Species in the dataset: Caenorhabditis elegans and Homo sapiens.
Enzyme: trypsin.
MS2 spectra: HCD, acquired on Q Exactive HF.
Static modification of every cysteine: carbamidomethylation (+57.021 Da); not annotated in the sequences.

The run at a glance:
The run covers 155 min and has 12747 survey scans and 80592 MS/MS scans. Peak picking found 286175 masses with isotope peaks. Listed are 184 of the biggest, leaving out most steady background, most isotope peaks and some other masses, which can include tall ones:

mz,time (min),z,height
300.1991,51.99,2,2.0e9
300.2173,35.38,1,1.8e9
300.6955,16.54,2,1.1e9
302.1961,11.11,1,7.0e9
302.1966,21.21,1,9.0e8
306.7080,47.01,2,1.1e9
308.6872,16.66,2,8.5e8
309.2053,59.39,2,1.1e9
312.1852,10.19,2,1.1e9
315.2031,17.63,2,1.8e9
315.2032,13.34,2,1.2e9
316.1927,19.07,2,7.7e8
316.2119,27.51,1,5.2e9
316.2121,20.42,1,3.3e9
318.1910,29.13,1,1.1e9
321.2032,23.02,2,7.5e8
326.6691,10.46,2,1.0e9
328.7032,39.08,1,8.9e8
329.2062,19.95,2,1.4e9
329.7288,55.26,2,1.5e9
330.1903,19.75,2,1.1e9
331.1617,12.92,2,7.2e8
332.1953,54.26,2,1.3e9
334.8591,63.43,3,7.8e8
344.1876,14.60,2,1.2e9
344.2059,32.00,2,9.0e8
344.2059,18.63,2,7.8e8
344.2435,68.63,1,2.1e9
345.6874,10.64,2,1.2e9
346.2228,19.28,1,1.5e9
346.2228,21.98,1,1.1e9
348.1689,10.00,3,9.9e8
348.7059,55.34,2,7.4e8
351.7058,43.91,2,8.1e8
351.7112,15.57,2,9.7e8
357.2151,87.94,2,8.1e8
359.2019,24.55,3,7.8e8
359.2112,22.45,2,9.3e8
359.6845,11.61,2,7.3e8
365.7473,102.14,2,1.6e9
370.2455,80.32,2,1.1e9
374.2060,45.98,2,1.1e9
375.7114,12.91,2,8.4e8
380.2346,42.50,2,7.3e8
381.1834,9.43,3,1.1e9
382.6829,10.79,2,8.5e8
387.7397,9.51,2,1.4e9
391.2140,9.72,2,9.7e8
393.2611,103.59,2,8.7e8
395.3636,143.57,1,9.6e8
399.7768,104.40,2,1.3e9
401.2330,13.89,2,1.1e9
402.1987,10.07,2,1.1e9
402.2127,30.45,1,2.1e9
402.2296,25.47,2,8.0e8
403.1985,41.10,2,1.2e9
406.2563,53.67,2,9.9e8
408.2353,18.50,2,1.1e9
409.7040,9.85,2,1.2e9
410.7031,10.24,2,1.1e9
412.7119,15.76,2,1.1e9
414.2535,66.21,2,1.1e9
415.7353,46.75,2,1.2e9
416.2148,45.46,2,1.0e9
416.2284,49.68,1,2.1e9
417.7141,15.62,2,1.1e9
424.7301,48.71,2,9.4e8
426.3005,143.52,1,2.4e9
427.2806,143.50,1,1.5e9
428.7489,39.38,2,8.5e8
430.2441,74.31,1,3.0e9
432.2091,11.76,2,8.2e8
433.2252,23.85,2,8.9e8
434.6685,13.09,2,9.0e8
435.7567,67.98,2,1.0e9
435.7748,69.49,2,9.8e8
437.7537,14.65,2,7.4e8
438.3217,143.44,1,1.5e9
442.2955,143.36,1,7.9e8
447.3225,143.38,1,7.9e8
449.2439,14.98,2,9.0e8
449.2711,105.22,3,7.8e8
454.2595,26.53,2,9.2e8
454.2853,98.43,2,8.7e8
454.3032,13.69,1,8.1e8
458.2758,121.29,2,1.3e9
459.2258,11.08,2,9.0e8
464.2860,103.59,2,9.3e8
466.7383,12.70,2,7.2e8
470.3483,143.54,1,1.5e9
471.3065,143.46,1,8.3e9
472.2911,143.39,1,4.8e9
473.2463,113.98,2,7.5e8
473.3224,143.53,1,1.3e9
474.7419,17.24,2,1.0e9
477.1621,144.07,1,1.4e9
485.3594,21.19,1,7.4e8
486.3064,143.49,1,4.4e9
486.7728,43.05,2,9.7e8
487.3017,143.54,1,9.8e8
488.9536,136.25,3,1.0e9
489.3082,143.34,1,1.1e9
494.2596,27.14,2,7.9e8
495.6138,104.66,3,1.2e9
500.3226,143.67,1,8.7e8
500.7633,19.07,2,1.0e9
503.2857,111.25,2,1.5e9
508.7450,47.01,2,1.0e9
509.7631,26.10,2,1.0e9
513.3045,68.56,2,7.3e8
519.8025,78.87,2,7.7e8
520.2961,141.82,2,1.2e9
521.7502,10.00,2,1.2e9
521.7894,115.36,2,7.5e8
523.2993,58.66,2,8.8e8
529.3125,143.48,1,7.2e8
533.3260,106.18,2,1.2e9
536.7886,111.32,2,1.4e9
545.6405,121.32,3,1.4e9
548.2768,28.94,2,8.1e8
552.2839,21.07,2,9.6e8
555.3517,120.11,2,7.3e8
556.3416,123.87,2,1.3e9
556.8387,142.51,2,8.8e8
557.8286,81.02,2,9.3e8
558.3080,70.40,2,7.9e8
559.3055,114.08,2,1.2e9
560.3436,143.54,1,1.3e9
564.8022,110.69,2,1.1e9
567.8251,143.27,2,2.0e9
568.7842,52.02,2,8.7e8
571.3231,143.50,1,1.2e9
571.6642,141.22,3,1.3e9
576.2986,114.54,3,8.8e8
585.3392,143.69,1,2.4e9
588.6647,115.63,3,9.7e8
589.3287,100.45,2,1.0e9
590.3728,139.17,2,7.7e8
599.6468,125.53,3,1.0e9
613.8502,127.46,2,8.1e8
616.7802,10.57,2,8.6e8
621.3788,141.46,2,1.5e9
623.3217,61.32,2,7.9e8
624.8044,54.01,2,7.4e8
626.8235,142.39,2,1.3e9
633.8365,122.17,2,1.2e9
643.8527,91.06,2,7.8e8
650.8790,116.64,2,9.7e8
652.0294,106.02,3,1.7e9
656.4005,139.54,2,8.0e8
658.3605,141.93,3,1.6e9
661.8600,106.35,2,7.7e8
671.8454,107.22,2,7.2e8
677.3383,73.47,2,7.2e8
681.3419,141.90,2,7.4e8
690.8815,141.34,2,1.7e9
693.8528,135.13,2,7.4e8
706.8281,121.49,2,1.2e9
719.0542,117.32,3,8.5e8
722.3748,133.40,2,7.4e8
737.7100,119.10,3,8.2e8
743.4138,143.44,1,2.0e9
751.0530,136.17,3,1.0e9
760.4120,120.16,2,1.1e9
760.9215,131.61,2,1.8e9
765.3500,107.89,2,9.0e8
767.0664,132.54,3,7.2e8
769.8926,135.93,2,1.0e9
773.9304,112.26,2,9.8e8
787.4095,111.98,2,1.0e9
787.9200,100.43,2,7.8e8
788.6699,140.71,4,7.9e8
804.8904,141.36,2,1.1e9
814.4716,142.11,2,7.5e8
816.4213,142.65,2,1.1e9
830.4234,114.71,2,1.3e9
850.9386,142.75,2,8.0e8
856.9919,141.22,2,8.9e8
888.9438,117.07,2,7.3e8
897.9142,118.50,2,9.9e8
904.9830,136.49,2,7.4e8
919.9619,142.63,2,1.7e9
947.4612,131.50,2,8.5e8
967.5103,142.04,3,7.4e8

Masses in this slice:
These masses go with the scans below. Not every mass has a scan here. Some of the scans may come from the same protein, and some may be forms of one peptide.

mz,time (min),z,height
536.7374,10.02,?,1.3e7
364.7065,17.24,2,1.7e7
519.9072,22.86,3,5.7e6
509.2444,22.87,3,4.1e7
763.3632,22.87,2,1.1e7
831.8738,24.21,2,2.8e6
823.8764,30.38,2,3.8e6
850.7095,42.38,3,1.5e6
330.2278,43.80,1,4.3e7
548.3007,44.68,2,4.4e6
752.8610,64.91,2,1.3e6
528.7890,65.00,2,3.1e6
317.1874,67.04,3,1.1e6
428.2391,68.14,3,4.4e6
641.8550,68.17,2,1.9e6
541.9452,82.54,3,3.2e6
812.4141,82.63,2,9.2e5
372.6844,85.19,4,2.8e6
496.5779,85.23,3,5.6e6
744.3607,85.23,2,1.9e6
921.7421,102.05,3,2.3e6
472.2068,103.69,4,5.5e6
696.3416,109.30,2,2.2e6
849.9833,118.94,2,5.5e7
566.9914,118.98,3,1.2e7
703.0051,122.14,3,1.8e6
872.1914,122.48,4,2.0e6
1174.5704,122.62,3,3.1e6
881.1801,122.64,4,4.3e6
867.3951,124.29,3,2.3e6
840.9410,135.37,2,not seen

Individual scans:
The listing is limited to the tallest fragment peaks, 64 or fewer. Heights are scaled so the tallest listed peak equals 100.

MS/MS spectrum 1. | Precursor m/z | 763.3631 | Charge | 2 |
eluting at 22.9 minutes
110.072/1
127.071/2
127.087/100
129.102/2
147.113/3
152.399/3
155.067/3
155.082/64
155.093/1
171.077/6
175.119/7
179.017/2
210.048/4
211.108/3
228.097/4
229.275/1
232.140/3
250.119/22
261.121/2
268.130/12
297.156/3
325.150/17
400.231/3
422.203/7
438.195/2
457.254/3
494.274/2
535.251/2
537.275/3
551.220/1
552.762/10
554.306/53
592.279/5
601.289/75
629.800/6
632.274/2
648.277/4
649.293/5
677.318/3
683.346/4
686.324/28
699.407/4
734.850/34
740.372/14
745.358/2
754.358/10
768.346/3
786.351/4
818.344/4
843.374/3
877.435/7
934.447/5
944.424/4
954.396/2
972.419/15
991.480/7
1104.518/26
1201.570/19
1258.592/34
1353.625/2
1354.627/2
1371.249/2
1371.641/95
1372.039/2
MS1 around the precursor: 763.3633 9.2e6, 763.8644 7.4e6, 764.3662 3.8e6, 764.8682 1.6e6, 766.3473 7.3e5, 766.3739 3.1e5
Interpretation: GPP[Oxidation]GPP[Oxidation]GGHGEPGPAGR - 90%
Source protein: Nematode cuticle collagen N-terminal domain-containing protein (col-20, P91249)
Ion assignments: 110.072 = imm H, 127.087 = a2, 155.082 = b2, 171.077 = int(P[Oxidation]G), 175.119 = y1, 211.108 = int(PP[Oxidation]), 228.097 = int(P[Oxidation]GG), 232.140 = y2, 250.119 = b3-H2O, 268.130 = b3, 297.156 = a4, 325.150 = b4, 400.231 = y4, 422.203 = b5, 457.254 = y5, 535.251 = b6, 537.275 = y6-NH3, 551.220 = int(P[Oxidation]GGHGE), 552.762 = y12++, 554.306 = y6, 601.289 = y13++, 629.800 = y14++, 649.293 = b8, 677.318 = y15-H2O++, 683.346 = y7, 686.324 = y15++, 734.850 = y16++, 740.372 = y8, 754.358 = precursor-H2O++, 768.346 = b9-H2O, 786.351 = b9, 843.374 = b10, 877.435 = y9, 934.447 = y10, 944.424 = a11, 972.419 = b11, 991.480 = y11, 1104.518 = y12, 1201.570 = y13, 1258.592 = y14, 1353.625 = y15-H2O, 1354.627 = y15-H2O iso1, 1371.641 = y15

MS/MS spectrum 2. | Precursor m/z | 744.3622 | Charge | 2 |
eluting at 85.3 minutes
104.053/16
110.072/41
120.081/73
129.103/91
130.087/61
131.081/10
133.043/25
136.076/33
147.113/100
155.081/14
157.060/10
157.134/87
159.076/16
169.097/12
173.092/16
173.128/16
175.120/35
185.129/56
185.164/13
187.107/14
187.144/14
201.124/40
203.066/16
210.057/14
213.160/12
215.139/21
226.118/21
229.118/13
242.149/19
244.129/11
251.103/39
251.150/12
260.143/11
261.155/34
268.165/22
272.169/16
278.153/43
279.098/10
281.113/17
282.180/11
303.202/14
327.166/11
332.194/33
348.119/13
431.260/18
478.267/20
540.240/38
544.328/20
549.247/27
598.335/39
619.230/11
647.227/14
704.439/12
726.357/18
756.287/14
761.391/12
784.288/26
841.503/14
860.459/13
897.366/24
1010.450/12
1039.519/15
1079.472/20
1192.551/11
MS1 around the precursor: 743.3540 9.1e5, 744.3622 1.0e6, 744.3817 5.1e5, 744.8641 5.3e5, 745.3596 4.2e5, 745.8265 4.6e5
Interpretation: DYCAHHLISLMK - 99%
Source protein: NADH dehydrogenase [ubiquinone] 1 beta subcomplex subunit 7 (ndub-7, P90789)
Ion assignments: 104.053 = imm M, 110.072 = imm H, 129.103 = y1-H2O, 130.087 = y1-NH3, 133.043 = imm C(cam), 136.076 = imm Y, 147.113 = y1, 251.103 = a2, 260.143 = y2-H2O, 278.153 = y2, 279.098 = b2, 478.267 = y4, 540.240 = b9-H2O++, 549.247 = b9++, 619.230 = a5, 647.227 = b5, 704.439 = y6, 756.287 = a6, 784.288 = b6, 841.503 = y7, 897.366 = b7, 1010.450 = b8, 1079.472 = b9-H2O, 1192.551 = b10-H2O

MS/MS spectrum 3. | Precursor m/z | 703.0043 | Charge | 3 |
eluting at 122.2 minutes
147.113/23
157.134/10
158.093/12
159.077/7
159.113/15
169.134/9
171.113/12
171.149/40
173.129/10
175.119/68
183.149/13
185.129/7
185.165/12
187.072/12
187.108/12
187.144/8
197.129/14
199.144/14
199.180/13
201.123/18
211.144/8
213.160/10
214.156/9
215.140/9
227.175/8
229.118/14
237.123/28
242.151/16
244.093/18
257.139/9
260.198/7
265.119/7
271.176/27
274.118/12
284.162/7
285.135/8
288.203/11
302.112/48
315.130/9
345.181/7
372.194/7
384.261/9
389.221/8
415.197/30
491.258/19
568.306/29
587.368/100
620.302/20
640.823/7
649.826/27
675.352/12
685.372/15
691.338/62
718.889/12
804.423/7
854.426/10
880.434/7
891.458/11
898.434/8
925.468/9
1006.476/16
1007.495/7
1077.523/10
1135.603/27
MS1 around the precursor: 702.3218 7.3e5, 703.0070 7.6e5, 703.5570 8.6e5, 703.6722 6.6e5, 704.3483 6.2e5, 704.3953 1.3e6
Interpretation: QLFGPGPSNMADSIAETQSR selected as M+1 - 99%
Source protein: Alanine--glyoxylate aminotransferase (agxt-1, Q94055)
Ion assignments: 158.093 = y1-NH3, 175.119 = y1, 214.156 = a2, 237.123 = y4-H2O++, 242.151 = b2, 372.194 = b3-NH3, 389.221 = b3, 491.258 = y4, 620.302 = y5, 691.338 = y6, 804.423 = y7, 880.434 = b9-H2O, 891.458 = y8, 898.434 = b9, 1006.476 = y9, 1077.523 = y10

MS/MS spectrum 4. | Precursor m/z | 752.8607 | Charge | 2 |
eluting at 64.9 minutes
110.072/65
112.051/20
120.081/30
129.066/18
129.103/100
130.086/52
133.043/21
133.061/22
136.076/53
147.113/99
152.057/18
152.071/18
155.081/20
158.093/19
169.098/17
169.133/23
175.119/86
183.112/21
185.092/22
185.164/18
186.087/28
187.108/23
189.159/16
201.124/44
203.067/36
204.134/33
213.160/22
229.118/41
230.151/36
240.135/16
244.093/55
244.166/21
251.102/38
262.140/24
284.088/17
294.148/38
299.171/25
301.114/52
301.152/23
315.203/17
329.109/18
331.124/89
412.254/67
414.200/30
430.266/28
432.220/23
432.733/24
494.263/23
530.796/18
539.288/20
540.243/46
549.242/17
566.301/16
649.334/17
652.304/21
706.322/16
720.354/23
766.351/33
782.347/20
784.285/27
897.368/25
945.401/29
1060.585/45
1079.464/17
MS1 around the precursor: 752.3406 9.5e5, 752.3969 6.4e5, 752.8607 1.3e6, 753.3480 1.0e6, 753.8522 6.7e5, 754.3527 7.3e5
Interpretation: DYCAHHLISLM[Oxidation]K selected as M+1 - 99%
Source protein: NADH dehydrogenase [ubiquinone] 1 beta subcomplex subunit 7 (ndub-7, P90789)
Ion assignments: 110.072 = imm H, 129.103 = y1-H2O, 130.086 = y1-NH3, 133.043 = imm C(cam), 136.076 = imm Y, 147.113 = y1, 230.151 = y2-CH4SO, 251.102 = a2, 294.148 = y2, 430.266 = y4-CH4SO, 494.263 = y4, 540.243 = b9-H2O++, 549.242 = b9++, 720.354 = precursor-CH4SO++, 784.285 = b6, 897.368 = b7, 1079.464 = b9-H2O

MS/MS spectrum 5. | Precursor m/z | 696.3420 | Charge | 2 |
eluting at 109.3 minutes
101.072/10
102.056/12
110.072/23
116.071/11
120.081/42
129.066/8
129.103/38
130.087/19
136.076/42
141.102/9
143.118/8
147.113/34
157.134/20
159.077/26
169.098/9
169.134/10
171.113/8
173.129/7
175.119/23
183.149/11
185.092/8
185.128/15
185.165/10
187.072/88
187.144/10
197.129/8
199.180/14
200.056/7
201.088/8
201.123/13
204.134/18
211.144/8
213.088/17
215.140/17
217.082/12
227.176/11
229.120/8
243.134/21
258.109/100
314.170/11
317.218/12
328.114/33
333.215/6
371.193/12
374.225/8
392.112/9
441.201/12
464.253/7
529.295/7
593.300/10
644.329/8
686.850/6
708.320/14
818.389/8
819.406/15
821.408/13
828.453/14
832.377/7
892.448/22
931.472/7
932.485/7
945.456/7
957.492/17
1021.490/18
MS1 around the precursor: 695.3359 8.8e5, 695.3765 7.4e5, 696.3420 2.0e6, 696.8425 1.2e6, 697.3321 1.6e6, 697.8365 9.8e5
Interpretation: DAALEAIDEM[Oxidation]IGK - 99%
Source protein: Succinate--CoA ligase [GDP-forming] subunit beta, mitochondrial (sucg-1, P53589)
Ion assignments: 102.056 = imm E, 129.103 = y1-H2O, 130.087 = y1-NH3, 147.113 = y1, 159.077 = a2, 187.072 = b2, 204.134 = y2, 258.109 = b3, 314.170 = int(ALE), 317.218 = y3, 371.193 = b4, 392.112 = int(DEM[Oxidation]), 464.253 = y4, 529.295 = y5-CH4SO, 593.300 = y5, 644.329 = y6-CH4SO, 708.320 = y6, 821.408 = y7, 828.453 = y8-CH4SO, 892.448 = y8, 957.492 = y9-CH4SO, 1021.490 = y9

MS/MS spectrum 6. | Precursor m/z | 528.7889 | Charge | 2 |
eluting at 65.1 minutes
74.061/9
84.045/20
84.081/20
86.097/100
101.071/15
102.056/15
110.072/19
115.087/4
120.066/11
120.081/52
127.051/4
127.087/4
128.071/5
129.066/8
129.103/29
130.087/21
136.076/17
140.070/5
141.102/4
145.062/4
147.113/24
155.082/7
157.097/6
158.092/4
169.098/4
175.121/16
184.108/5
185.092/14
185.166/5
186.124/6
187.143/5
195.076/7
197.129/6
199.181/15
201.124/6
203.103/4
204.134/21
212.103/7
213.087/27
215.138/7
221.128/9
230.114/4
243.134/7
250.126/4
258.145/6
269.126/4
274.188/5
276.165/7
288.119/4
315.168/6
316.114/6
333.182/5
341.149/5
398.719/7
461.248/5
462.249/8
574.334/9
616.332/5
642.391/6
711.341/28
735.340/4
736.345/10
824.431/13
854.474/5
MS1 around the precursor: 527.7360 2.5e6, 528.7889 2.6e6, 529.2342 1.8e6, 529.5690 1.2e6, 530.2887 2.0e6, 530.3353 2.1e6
Interpretation: TTPDIPASVR - 90%
Source protein: Ubiquitin carboxyl-terminal hydrolase (usp-5, A0A8D9I6U5)
Ion assignments: 74.061 = a1, 86.097 = imm L/I, 158.092 = y1-NH3, 175.121 = y1, 185.092 = b2-H2O, 203.103 = b2, 258.145 = int(ASV), 274.188 = y2, 642.391 = y6, 854.474 = y8

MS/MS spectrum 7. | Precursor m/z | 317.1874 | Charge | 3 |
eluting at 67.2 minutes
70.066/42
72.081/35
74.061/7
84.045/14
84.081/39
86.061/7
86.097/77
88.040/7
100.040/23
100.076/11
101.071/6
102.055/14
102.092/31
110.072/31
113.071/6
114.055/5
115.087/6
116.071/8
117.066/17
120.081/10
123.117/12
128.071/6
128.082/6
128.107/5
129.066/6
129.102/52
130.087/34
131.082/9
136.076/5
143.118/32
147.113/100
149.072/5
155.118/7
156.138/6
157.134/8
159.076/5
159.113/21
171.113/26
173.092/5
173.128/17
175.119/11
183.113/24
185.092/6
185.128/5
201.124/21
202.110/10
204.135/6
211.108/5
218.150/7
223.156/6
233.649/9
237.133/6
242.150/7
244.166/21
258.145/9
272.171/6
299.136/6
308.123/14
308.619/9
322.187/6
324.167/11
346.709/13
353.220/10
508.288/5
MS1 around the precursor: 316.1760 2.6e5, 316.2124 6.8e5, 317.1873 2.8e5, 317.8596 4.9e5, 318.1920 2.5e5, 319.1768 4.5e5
Interpretation: unidentified

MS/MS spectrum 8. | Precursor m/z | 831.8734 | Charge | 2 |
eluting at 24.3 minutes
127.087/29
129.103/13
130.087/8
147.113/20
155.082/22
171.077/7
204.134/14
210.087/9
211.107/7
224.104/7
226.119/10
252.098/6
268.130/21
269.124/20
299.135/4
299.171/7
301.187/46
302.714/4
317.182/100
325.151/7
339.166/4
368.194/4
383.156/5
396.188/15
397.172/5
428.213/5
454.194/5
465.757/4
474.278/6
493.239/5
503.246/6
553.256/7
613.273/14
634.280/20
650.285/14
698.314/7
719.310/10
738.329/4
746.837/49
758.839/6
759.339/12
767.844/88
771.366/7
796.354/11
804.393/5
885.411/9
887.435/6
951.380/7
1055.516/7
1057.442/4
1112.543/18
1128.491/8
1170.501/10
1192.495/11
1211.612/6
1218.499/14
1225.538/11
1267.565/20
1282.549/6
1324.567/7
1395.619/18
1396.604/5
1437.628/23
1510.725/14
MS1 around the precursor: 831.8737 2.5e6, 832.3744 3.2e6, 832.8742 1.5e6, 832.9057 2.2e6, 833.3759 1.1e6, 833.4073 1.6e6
Interpretation: AGPP[Oxidation]GPP[Oxidation]GDNGPNGEP[Oxidation]GK - 75%
Source protein: Nematode cuticle collagen N-terminal domain-containing protein (col-20, P91249), if the peptide is right
Ion assignments: 127.087 = int(GP-CO), 129.103 = y1-H2O, 130.087 = y1-NH3, 147.113 = y1, 155.082 = int(GP), 171.077 = int(P[Oxidation]G), 204.134 = y2, 211.107 = int(PP[Oxidation]), 226.119 = b3, 268.130 = int(GPP[Oxidation]), 269.124 = int(NGP), 299.171 = y3-H2O, 317.182 = y3, 325.151 = int(GPP[Oxidation]G), 339.166 = b4, 368.194 = a5, 383.156 = int(PP[Oxidation]GD), 396.188 = b5, 428.213 = y4-H2O, 493.239 = b6, 503.246 = y5, 634.280 = y13++, 719.310 = y15++, 758.839 = y16-H2O++, 767.844 = y16++, 771.366 = y8, 796.354 = y17++, 885.411 = y9, 1170.501 = y12, 1267.565 = y13, 1324.567 = y14, 1437.628 = y15

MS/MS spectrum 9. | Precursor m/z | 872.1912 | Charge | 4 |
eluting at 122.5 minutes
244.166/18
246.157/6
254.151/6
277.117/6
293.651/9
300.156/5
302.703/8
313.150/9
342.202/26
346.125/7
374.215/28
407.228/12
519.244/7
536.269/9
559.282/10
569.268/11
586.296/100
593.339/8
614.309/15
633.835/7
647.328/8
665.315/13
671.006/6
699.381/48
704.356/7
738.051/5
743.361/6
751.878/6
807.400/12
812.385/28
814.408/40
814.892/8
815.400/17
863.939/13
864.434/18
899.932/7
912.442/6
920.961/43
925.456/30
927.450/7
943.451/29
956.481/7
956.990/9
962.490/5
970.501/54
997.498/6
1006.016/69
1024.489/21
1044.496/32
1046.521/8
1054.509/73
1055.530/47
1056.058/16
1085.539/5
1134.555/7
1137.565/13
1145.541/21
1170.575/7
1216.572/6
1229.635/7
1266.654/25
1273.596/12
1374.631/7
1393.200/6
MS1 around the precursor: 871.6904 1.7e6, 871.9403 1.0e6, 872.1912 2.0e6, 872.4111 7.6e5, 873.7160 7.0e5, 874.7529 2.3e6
Interpretation: LVGVSHGMGADLPNHQLNVAVTGATTEDLPDQAR selected as M+2 - 99%
Source protein: Lipase_GDSL domain-containing protein (CELE_F36A2.9, Q8I4J6)
Ion assignments: 246.157 = y2, 293.651 = y5++, 300.156 = int(ADL), 346.125 = int(TED), 374.215 = y3, 569.268 = y5-NH3, 586.296 = y5, 593.339 = b6, 614.309 = b18+++, 647.328 = b19+++, 671.006 = b20+++, 699.381 = y6, 743.361 = b15++, 807.400 = b16++, 814.408 = y7, 863.939 = b17++, 864.434 = b17++ iso1, 912.442 = b18-NH3++, 920.961 = b18++, 927.450 = y18-NH3++, 943.451 = y8, 970.501 = b19++, 997.498 = b20-NH3++, 1006.016 = b20++, 1024.489 = b11, 1044.496 = y9, 1046.521 = b21-H2O++, 1055.530 = b21++, 1137.565 = b12, 1145.541 = y10, 1216.572 = y11, 1273.596 = y12, 1374.631 = y13, 1393.200 = b28++

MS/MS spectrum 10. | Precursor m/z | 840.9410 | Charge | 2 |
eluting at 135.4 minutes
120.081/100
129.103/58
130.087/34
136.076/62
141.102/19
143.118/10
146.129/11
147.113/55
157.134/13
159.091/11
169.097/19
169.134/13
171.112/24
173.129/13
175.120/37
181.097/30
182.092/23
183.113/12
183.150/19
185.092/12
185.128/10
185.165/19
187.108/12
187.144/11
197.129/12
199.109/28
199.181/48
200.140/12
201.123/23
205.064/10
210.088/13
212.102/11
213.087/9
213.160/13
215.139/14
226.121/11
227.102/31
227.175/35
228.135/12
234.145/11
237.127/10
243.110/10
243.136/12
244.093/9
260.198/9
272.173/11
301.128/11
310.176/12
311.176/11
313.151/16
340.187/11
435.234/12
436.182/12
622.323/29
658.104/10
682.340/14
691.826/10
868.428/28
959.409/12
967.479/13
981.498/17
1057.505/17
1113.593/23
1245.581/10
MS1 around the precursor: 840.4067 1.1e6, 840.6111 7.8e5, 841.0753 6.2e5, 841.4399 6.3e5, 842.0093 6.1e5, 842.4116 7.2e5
Interpretation: unassigned

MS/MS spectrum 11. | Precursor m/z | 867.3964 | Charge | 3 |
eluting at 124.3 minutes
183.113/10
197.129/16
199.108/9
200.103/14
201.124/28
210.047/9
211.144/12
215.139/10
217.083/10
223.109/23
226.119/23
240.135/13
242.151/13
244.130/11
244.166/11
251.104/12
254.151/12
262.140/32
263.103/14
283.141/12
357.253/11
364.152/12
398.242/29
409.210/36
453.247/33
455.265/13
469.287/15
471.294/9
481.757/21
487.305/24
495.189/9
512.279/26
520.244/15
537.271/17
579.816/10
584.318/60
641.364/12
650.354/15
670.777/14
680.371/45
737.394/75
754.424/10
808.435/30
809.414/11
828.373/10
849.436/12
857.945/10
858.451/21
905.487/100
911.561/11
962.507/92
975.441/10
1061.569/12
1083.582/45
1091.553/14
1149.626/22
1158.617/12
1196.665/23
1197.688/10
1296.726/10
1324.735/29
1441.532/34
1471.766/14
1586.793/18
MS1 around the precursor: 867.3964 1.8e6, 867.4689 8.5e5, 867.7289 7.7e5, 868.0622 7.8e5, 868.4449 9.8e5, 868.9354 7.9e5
Interpretation: EKPTAADFCFDCPVGPAGPAGGPGPK - 90%
Source protein: Nematode cuticle collagen N-terminal domain-containing protein (col-20, P91249)
Ion assignments: 226.119 = int(GPA), 240.135 = b2-H2O, 244.130 = int(TAA), 244.166 = y2, 254.151 = int(PVG), 283.141 = int(GPAG), 398.242 = y4, 453.247 = y11++, 455.265 = y5, 481.757 = y12++, 512.279 = y6, 579.816 = y14++, 680.371 = y8, 737.394 = y9, 808.435 = y10, 905.487 = y11, 962.507 = y12, 1061.569 = y13, 1158.617 = y14

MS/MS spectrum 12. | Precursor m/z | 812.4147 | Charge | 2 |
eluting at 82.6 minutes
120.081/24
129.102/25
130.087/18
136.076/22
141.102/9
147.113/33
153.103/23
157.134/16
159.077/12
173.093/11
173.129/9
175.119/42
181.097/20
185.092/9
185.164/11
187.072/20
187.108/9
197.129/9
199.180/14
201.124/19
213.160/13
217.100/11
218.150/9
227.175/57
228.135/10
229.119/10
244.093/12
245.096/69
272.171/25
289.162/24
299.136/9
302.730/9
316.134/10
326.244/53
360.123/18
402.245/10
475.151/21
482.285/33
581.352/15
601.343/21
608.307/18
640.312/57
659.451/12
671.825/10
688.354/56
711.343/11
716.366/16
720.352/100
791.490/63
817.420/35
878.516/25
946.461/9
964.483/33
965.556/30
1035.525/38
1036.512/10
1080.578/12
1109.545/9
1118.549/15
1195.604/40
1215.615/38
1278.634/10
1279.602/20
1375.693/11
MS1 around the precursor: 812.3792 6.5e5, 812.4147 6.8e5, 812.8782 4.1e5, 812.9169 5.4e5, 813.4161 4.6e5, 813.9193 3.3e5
Interpretation: ALPM[Oxidation]DDSSPIVGHIR - 99%
Source protein: Coatomer subunit beta (copb-1, Q9TYL9)
Ion assignments: 157.134 = a2, 175.119 = y1, 360.123 = int(PM[Oxidation]D), 475.151 = int(PM[Oxidation]DD), 482.285 = y4, 581.352 = y5, 671.825 = y12++, 688.354 = y13-CH4SO++, 711.343 = y13-H2O++, 720.352 = y13++, 791.490 = y7, 878.516 = y8, 965.556 = y9, 1080.578 = y10, 1195.604 = y11, 1375.693 = y13-CH4SO

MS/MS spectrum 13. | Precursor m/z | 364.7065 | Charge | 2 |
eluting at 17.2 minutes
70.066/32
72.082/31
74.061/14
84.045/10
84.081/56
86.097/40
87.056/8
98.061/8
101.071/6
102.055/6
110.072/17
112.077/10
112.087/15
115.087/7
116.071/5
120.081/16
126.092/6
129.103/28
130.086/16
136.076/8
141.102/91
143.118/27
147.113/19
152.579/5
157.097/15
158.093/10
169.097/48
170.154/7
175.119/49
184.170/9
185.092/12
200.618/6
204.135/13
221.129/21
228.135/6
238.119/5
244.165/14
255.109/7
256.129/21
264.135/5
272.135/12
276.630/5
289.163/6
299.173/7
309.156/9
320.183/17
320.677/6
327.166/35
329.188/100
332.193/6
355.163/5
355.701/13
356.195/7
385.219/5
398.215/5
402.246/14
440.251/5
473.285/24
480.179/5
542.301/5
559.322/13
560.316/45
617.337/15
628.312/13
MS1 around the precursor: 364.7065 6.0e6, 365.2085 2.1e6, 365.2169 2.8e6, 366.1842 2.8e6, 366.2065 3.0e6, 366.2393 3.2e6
Interpretation: PGTAINR - 35%
Ion assignments: 70.066 = imm P, 74.061 = imm T, 86.097 = imm L/I, 87.056 = imm N, 112.087 = imm R-NH3, 158.093 = y1-NH3, 175.119 = y1, 228.135 = a3, 238.119 = b3-H2O, 256.129 = b3, 272.135 = y2-NH3, 289.163 = y2, 299.173 = a4, 309.156 = b4-H2O, 327.166 = b4, 355.701 = precursor-H2O++, 356.195 = precursor-NH3++, 385.219 = y3-NH3, 402.246 = y3, 440.251 = b5, 473.285 = y4

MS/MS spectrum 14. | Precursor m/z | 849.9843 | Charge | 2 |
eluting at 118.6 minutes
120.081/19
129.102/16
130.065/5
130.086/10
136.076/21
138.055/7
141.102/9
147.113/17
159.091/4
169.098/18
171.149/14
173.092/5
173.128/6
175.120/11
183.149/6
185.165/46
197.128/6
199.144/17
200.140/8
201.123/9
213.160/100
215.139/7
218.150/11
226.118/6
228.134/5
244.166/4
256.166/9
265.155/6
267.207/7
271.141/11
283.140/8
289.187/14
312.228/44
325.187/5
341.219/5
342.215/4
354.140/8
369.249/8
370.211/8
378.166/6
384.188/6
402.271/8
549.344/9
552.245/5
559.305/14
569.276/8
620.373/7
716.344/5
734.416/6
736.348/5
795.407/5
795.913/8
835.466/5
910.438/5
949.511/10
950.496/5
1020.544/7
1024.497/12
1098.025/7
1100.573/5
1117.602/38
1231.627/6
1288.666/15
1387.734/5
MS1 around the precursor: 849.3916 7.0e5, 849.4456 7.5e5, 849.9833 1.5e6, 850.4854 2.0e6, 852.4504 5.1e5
Interpretation: VIVVGNPANTNAFIAAK - 99%
Source protein: Malate dehydrogenase, cytoplasmic (mdh-1, Q9UAV5)
Ion assignments: 120.081 = imm F, 129.102 = y1-H2O, 130.086 = y1-NH3, 141.102 = int(PA-CO), 147.113 = y1, 169.098 = int(PA), 171.149 = int(VV-CO), 185.165 = a2, 199.144 = int(VV), 200.140 = y2-H2O, 201.123 = y2-NH3, 213.160 = b2, 218.150 = y2, 256.166 = int(VVG), 271.141 = int(VGN), 283.140 = int(NPA), 289.187 = y3, 312.228 = b3, 369.249 = int(IVVG), 370.211 = int(VVGN), 384.188 = int(PANT), 402.271 = y4, 549.344 = y5, 559.305 = y11++, 620.373 = y6, 734.416 = y7, 835.466 = y8, 949.511 = y9, 1020.544 = y10, 1100.573 = y11-NH3, 1117.602 = y11, 1288.666 = y13, 1387.734 = y14

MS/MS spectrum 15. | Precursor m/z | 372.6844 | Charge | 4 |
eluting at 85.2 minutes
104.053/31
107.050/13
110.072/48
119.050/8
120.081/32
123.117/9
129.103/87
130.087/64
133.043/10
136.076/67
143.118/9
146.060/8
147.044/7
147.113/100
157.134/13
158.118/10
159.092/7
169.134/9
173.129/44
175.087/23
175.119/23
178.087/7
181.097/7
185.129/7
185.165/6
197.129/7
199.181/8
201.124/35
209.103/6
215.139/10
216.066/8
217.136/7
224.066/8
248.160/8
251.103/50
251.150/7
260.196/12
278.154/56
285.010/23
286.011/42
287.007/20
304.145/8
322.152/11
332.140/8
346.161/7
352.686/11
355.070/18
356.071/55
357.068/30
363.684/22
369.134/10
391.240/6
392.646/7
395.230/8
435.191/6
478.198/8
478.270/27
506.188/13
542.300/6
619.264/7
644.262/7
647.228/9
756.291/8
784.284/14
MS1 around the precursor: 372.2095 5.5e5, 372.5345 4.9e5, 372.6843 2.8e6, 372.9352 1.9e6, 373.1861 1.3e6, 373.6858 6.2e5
The same neutral mass as scan 2, in a different charge state and at about the same time. Recurring here: that scan's b5, b6, y1, y2 and y4.
Interpretation: DYCAHHLISLMK - 99%
Source protein: NADH dehydrogenase [ubiquinone] 1 beta subcomplex subunit 7 (ndub-7, P90789)
Ion assignments: 104.053 = imm M, 110.072 = imm H, 129.103 = y1-H2O, 130.087 = y1-NH3, 133.043 = imm C(cam), 136.076 = imm Y, 147.113 = y1, 251.103 = a2, 278.154 = y2, 346.161 = int(AHH), 369.134 = int(CAH), 391.240 = y3, 392.646 = b6++, 478.270 = y4, 647.228 = b5, 756.291 = a6, 784.284 = b6

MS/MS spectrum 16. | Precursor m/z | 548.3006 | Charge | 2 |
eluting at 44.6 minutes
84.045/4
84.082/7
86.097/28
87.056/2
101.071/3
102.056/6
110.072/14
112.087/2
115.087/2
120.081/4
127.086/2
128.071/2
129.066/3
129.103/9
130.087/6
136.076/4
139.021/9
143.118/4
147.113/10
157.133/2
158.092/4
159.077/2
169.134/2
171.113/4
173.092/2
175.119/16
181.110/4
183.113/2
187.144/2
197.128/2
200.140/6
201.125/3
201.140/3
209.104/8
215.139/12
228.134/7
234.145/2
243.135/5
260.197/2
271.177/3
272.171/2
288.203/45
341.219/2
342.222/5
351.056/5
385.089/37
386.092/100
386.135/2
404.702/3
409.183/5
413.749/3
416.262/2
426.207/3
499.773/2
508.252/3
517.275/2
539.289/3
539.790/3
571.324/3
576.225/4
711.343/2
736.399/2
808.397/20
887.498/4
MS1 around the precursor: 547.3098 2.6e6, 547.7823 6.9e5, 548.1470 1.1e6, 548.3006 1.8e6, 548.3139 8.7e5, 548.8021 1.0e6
Interpretation: HATAALDQLR - 85%
Source protein: Germinal center kinase 1 (gck-1, H2L099)
Ion assignments: 84.045 = imm Q-NH3, 86.097 = imm L/I, 101.071 = imm Q, 110.072 = imm H, 112.087 = imm R-NH3, 158.092 = y1-NH3, 175.119 = y1, 181.110 = a2, 209.104 = b2, 271.177 = y2-NH3, 288.203 = y2, 404.702 = b8++, 416.262 = y3, 539.289 = precursor-H2O++, 539.790 = precursor-NH3++, 808.397 = b8, 887.498 = y8

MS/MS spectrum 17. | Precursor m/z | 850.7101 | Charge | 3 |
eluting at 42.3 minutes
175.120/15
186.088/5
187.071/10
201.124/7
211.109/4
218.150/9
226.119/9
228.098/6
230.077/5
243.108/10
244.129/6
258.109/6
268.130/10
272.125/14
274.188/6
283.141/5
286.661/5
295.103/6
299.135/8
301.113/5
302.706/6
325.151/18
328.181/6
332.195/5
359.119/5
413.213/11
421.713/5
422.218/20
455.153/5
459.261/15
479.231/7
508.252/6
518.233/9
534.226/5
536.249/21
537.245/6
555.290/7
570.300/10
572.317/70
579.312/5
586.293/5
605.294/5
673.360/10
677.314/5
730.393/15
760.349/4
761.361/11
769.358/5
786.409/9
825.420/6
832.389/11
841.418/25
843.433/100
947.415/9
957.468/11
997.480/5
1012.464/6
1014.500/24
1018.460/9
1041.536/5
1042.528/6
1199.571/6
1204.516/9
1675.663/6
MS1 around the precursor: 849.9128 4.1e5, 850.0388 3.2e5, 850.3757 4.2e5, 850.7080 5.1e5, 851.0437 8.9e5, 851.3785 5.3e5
Interpretation: GPP[Oxidation]GP[Oxidation]GGP[Oxidation]QGEAGEDGGAGNP[Oxidation]GTP[Oxidation]GQVR - 35%
Source protein: Nematode cuticle collagen N-terminal domain-containing protein (col-20, P91249), if the peptide is right
Ion assignments: 175.120 = y1, 186.088 = int(QG), 187.071 = int(GE), 211.109 = int(PP[Oxidation]), 228.098 = int(NP[Oxidation]), 230.077 = int(DGG), 243.108 = int(AGN), 258.109 = int(GEA), 268.130 = b3, 272.125 = int(P[Oxidation]GT), 274.188 = y2, 286.661 = y5++, 299.135 = int(GP[Oxidation]Q), 301.113 = int(DGGA), 325.151 = b4, 328.181 = y6-H2O++, 359.119 = int(GEDG), 413.213 = y8-H2O++, 422.218 = y8++, 459.261 = y4, 534.226 = b7-H2O, 555.290 = y5-NH3, 572.317 = y5, 673.360 = y6, 730.393 = y7, 825.420 = y8-H2O, 843.433 = y8, 957.468 = y9, 997.480 = y10-NH3, 1014.500 = y10, 1199.571 = y13

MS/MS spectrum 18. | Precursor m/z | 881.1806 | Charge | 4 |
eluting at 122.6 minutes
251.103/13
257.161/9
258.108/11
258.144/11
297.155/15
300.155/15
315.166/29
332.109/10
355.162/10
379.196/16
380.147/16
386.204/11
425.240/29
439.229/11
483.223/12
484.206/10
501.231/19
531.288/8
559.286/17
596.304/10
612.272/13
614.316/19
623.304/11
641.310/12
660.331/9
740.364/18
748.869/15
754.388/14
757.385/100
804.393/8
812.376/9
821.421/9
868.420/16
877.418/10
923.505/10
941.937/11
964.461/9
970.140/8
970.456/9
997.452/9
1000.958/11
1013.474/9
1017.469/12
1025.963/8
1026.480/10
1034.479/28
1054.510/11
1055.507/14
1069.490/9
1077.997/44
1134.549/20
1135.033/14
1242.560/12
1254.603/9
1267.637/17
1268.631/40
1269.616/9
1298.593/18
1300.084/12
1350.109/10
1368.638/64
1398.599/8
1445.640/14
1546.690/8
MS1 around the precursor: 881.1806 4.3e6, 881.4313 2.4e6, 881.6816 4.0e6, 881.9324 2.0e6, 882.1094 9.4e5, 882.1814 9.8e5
Interpretation: NSLGELPLVDSELSGQEEQKPEEQQPEQQQK - 99%
Source protein: Coatomer subunit beta (copb-1, Q9TYL9)
Ion assignments: 257.161 = y2-H2O, 258.108 = int(QE), 258.144 = y2-NH3, 297.155 = b3-H2O, 300.155 = int(LGE), 315.166 = b3, 332.109 = int(DSE), 355.162 = b4-NH3, 379.196 = y6++, 386.204 = y3-NH3, 425.240 = int(PLVD), 483.223 = b5-H2O, 484.206 = b5-NH3, 501.231 = b5, 531.288 = y4, 596.304 = b6-H2O, 614.316 = b6, 641.310 = int(PLVDSE), 660.331 = y5, 740.364 = y6-NH3, 748.869 = y12++, 757.385 = y6, 804.393 = y13-NH3++, 868.420 = y7-NH3, 877.418 = y14++, 923.505 = b9, 941.937 = y15++, 970.140 = y25+++, 997.452 = y16-NH3++, 1025.963 = y17-NH3++, 1034.479 = y17++, 1069.490 = y18-NH3++, 1077.997 = y18++, 1134.549 = y19++, 1242.560 = y21++, 1254.603 = b12, 1300.084 = y22++, 1368.638 = y11

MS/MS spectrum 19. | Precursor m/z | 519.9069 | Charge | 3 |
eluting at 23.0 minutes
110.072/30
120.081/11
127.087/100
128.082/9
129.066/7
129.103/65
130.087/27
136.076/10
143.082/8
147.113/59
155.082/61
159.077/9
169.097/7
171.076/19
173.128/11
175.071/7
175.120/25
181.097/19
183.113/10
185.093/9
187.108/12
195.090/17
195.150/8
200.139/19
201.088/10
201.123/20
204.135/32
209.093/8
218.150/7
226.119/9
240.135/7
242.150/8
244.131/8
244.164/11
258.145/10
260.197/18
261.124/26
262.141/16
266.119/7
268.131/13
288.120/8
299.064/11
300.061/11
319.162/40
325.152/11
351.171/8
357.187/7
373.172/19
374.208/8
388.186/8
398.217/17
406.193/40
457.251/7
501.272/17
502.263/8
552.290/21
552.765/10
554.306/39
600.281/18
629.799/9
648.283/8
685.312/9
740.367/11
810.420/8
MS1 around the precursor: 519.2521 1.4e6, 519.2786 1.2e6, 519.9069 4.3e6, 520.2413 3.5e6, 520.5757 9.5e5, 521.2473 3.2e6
Interpretation: GP[Oxidation]P[Oxidation]GP[Oxidation]P[Oxidation]GGHGEPGPAGR - 30%
Source protein: Nematode cuticle collagen N-terminal domain-containing protein (col-20, P91249), if the peptide is right
Ion assignments: 110.072 = imm H, 143.082 = a2, 171.076 = b2, 175.120 = y1, 457.251 = y5, 552.765 = y12++, 554.306 = y6, 600.281 = y13-H2O++, 685.312 = y15-H2O++, 740.367 = y8

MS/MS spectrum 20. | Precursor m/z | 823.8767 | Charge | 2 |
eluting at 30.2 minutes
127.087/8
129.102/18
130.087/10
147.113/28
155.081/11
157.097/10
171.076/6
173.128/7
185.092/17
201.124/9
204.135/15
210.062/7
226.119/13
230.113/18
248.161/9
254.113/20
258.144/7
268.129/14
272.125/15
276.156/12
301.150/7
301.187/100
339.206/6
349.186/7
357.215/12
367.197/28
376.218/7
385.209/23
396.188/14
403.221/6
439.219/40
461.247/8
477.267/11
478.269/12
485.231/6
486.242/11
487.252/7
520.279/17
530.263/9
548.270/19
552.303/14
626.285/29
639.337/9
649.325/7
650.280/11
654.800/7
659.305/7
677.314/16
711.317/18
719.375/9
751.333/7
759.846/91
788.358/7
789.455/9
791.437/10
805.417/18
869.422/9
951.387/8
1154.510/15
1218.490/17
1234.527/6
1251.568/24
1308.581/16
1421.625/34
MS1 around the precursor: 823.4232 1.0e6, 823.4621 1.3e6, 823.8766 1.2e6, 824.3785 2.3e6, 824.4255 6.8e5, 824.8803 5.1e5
Interpretation: AGPP[Oxidation]GPP[Oxidation]GDNGPNGEPGK - 75%
Source protein: Nematode cuticle collagen N-terminal domain-containing protein (col-20, P91249), if the peptide is right
Ion assignments: 127.087 = int(GP-CO), 129.102 = y1-H2O, 130.087 = y1-NH3, 147.113 = y1, 155.081 = int(GP), 171.076 = int(P[Oxidation]G), 204.135 = y2, 226.119 = b3, 268.129 = int(GPP[Oxidation]), 301.187 = y3, 396.188 = b5, 487.252 = y5, 626.285 = y13++, 654.800 = y14++, 711.317 = y15++, 751.333 = y16-NH3++, 759.846 = y16++, 788.358 = y17++, 869.422 = y9, 1154.510 = y12, 1234.527 = y13-NH3, 1251.568 = y13, 1308.581 = y14, 1421.625 = y15

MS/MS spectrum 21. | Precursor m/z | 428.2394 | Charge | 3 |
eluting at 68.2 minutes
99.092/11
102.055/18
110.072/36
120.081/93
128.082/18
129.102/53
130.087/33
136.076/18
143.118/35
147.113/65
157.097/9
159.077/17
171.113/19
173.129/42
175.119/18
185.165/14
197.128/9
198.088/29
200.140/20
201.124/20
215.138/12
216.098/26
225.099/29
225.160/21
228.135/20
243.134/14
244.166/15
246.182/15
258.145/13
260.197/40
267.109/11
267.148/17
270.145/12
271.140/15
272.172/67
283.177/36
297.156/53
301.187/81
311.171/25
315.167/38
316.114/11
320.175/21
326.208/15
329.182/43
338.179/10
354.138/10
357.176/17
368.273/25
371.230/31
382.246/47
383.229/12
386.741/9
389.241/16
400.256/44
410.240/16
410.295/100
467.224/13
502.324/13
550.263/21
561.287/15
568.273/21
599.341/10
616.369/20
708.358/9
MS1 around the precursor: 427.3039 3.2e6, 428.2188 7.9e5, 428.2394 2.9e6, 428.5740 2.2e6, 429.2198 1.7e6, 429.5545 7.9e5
Interpretation: LSHETVNIELK - 99%
Source protein: Probable small nuclear ribonucleoprotein Sm D1 (snr-3, Q10013)
Ion assignments: 102.055 = imm E, 110.072 = imm H, 129.102 = y1-H2O, 130.087 = y1-NH3, 147.113 = y1, 173.129 = a2, 201.124 = b2, 260.197 = y2, 297.156 = int(TVN-H2O), 315.167 = int(TVN), 320.175 = b3-H2O, 338.179 = b3, 354.138 = int(SHE), 357.176 = int(NIE), 371.230 = y3-H2O, 389.241 = y3, 467.224 = b4, 502.324 = y4, 550.263 = b5-H2O, 568.273 = b5, 599.341 = y5-NH3, 616.369 = y5

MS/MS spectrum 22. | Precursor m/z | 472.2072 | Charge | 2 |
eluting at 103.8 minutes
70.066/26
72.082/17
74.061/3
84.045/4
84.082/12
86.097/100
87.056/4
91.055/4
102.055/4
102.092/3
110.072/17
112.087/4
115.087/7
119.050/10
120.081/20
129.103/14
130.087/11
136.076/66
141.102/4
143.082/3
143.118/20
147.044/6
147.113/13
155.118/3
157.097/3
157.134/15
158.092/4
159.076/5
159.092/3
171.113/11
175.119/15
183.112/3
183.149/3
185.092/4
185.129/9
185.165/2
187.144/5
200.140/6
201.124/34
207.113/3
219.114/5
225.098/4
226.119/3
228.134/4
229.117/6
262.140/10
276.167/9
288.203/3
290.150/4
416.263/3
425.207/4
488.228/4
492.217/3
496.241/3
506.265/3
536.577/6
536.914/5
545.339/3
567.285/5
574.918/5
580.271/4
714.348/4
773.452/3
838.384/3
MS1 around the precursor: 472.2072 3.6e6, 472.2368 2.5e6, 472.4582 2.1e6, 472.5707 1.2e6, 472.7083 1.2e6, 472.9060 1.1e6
Interpretation: unidentified

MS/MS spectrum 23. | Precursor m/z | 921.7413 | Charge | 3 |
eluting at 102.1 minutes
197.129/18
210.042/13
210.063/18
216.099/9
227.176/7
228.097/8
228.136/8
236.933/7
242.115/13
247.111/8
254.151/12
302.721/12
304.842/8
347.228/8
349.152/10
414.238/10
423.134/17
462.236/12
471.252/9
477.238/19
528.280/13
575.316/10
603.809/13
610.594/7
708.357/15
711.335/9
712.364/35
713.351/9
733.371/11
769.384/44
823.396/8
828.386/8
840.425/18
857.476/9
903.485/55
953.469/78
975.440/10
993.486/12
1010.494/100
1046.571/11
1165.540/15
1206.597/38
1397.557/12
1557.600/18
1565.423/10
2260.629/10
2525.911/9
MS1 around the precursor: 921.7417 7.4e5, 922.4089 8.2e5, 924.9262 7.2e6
Interpretation: DEKPTAADFCFDCPVGP[Oxidation]AGP[Oxidation]AGGP[Oxidation]GPK - 70%
Source protein: Nematode cuticle collagen N-terminal domain-containing protein (col-20, P91249), if the peptide is right
Ion assignments: 197.129 = int(PV), 228.097 = int(GGP[Oxidation]), 242.115 = int(GP[Oxidation]A), 254.151 = int(PVG), 414.238 = y4, 423.134 = int(DFC), 471.252 = y5, 477.238 = y11++, 528.280 = y6, 603.809 = y14++, 712.364 = y8, 713.351 = b7, 769.384 = y9, 823.396 = y10-NH3, 828.386 = b8, 840.425 = y10, 953.469 = y11, 975.440 = b9, 1010.494 = y12, 1206.597 = y14, 1397.557 = b12, 1557.600 = b13

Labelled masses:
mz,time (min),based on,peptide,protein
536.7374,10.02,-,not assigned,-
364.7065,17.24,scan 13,PGTAINR (only a guess),-
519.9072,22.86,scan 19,GP[Oxidation]P[Oxidation]GP[Oxidation]P[Oxidation]GGHGEPGPAGR (only a guess),"col-20, if the peptide is right"
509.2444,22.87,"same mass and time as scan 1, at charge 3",GPP[Oxidation]GPP[Oxidation]GGHGEPGPAGR,col-20
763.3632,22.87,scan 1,GPP[Oxidation]GPP[Oxidation]GGHGEPGPAGR,col-20
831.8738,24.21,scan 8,AGPP[Oxidation]GPP[Oxidation]GDNGPNGEP[Oxidation]GK (uncertain),"col-20, if the peptide is right"
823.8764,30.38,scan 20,AGPP[Oxidation]GPP[Oxidation]GDNGPNGEPGK (uncertain),"col-20, if the peptide is right"
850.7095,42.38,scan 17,GPP[Oxidation]GP[Oxidation]GGP[Oxidation]QGEAGEDGGAGNP[Oxidation]GTP[Oxidation]GQVR (only a guess),"col-20, if the peptide is right"
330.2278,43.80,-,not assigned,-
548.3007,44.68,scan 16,HATAALDQLR,gck-1
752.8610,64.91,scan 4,DYCAHHLISLM[Oxidation]K selected as M+1,ndub-7
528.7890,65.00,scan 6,TTPDIPASVR,usp-5
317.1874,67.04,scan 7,not assigned,-
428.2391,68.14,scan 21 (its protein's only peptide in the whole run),LSHETVNIELK,snr-3 (rests on one peptide)
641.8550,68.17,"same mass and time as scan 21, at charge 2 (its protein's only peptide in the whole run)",LSHETVNIELK,snr-3 (rests on one peptide)
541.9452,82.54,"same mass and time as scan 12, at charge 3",ALPM[Oxidation]DDSSPIVGHIR,copb-1
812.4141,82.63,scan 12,ALPM[Oxidation]DDSSPIVGHIR,copb-1
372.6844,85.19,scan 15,DYCAHHLISLMK,ndub-7
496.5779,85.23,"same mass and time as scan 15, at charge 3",DYCAHHLISLMK,ndub-7
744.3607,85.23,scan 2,DYCAHHLISLMK,ndub-7
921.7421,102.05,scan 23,DEKPTAADFCFDCPVGP[Oxidation]AGP[Oxidation]AGGP[Oxidation]GPK (uncertain),"col-20, if the peptide is right"
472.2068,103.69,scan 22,not assigned,-
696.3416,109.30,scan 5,DAALEAIDEM[Oxidation]IGK,sucg-1
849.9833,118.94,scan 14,VIVVGNPANTNAFIAAK,mdh-1
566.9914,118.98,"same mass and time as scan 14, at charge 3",VIVVGNPANTNAFIAAK,mdh-1
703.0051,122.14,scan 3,QLFGPGPSNMADSIAETQSR selected as M+1,agxt-1
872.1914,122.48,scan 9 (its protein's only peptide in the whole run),LVGVSHGMGADLPNHQLNVAVTGATTEDLPDQAR selected as M+2,Lipase_GDSL domain-containing protein (Q8I4J6) (rests on one peptide)
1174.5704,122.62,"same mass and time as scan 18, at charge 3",NSLGELPLVDSELSGQEEQKPEEQQPEQQQK,copb-1
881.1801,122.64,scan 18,NSLGELPLVDSELSGQEEQKPEEQQPEQQQK,copb-1
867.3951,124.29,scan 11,EKPTAADFCFDCPVGPAGPAGGPGPK,col-20
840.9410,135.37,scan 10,not assigned,-

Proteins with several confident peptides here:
- Scans 1 and 11: 2 peptides of Nematode cuticle collagen N-terminal domain-containing protein (col-20, P91249). These scans cover residues 133-175 of its 288 residues. Scans 8, 17, 19, 20 and 23 may belong here too.
- Scans 12 and 18: 2 peptides of Coatomer subunit beta (copb-1, Q9TYL9). These scans cover residues 480-510 and 923-937 of its 971 residues.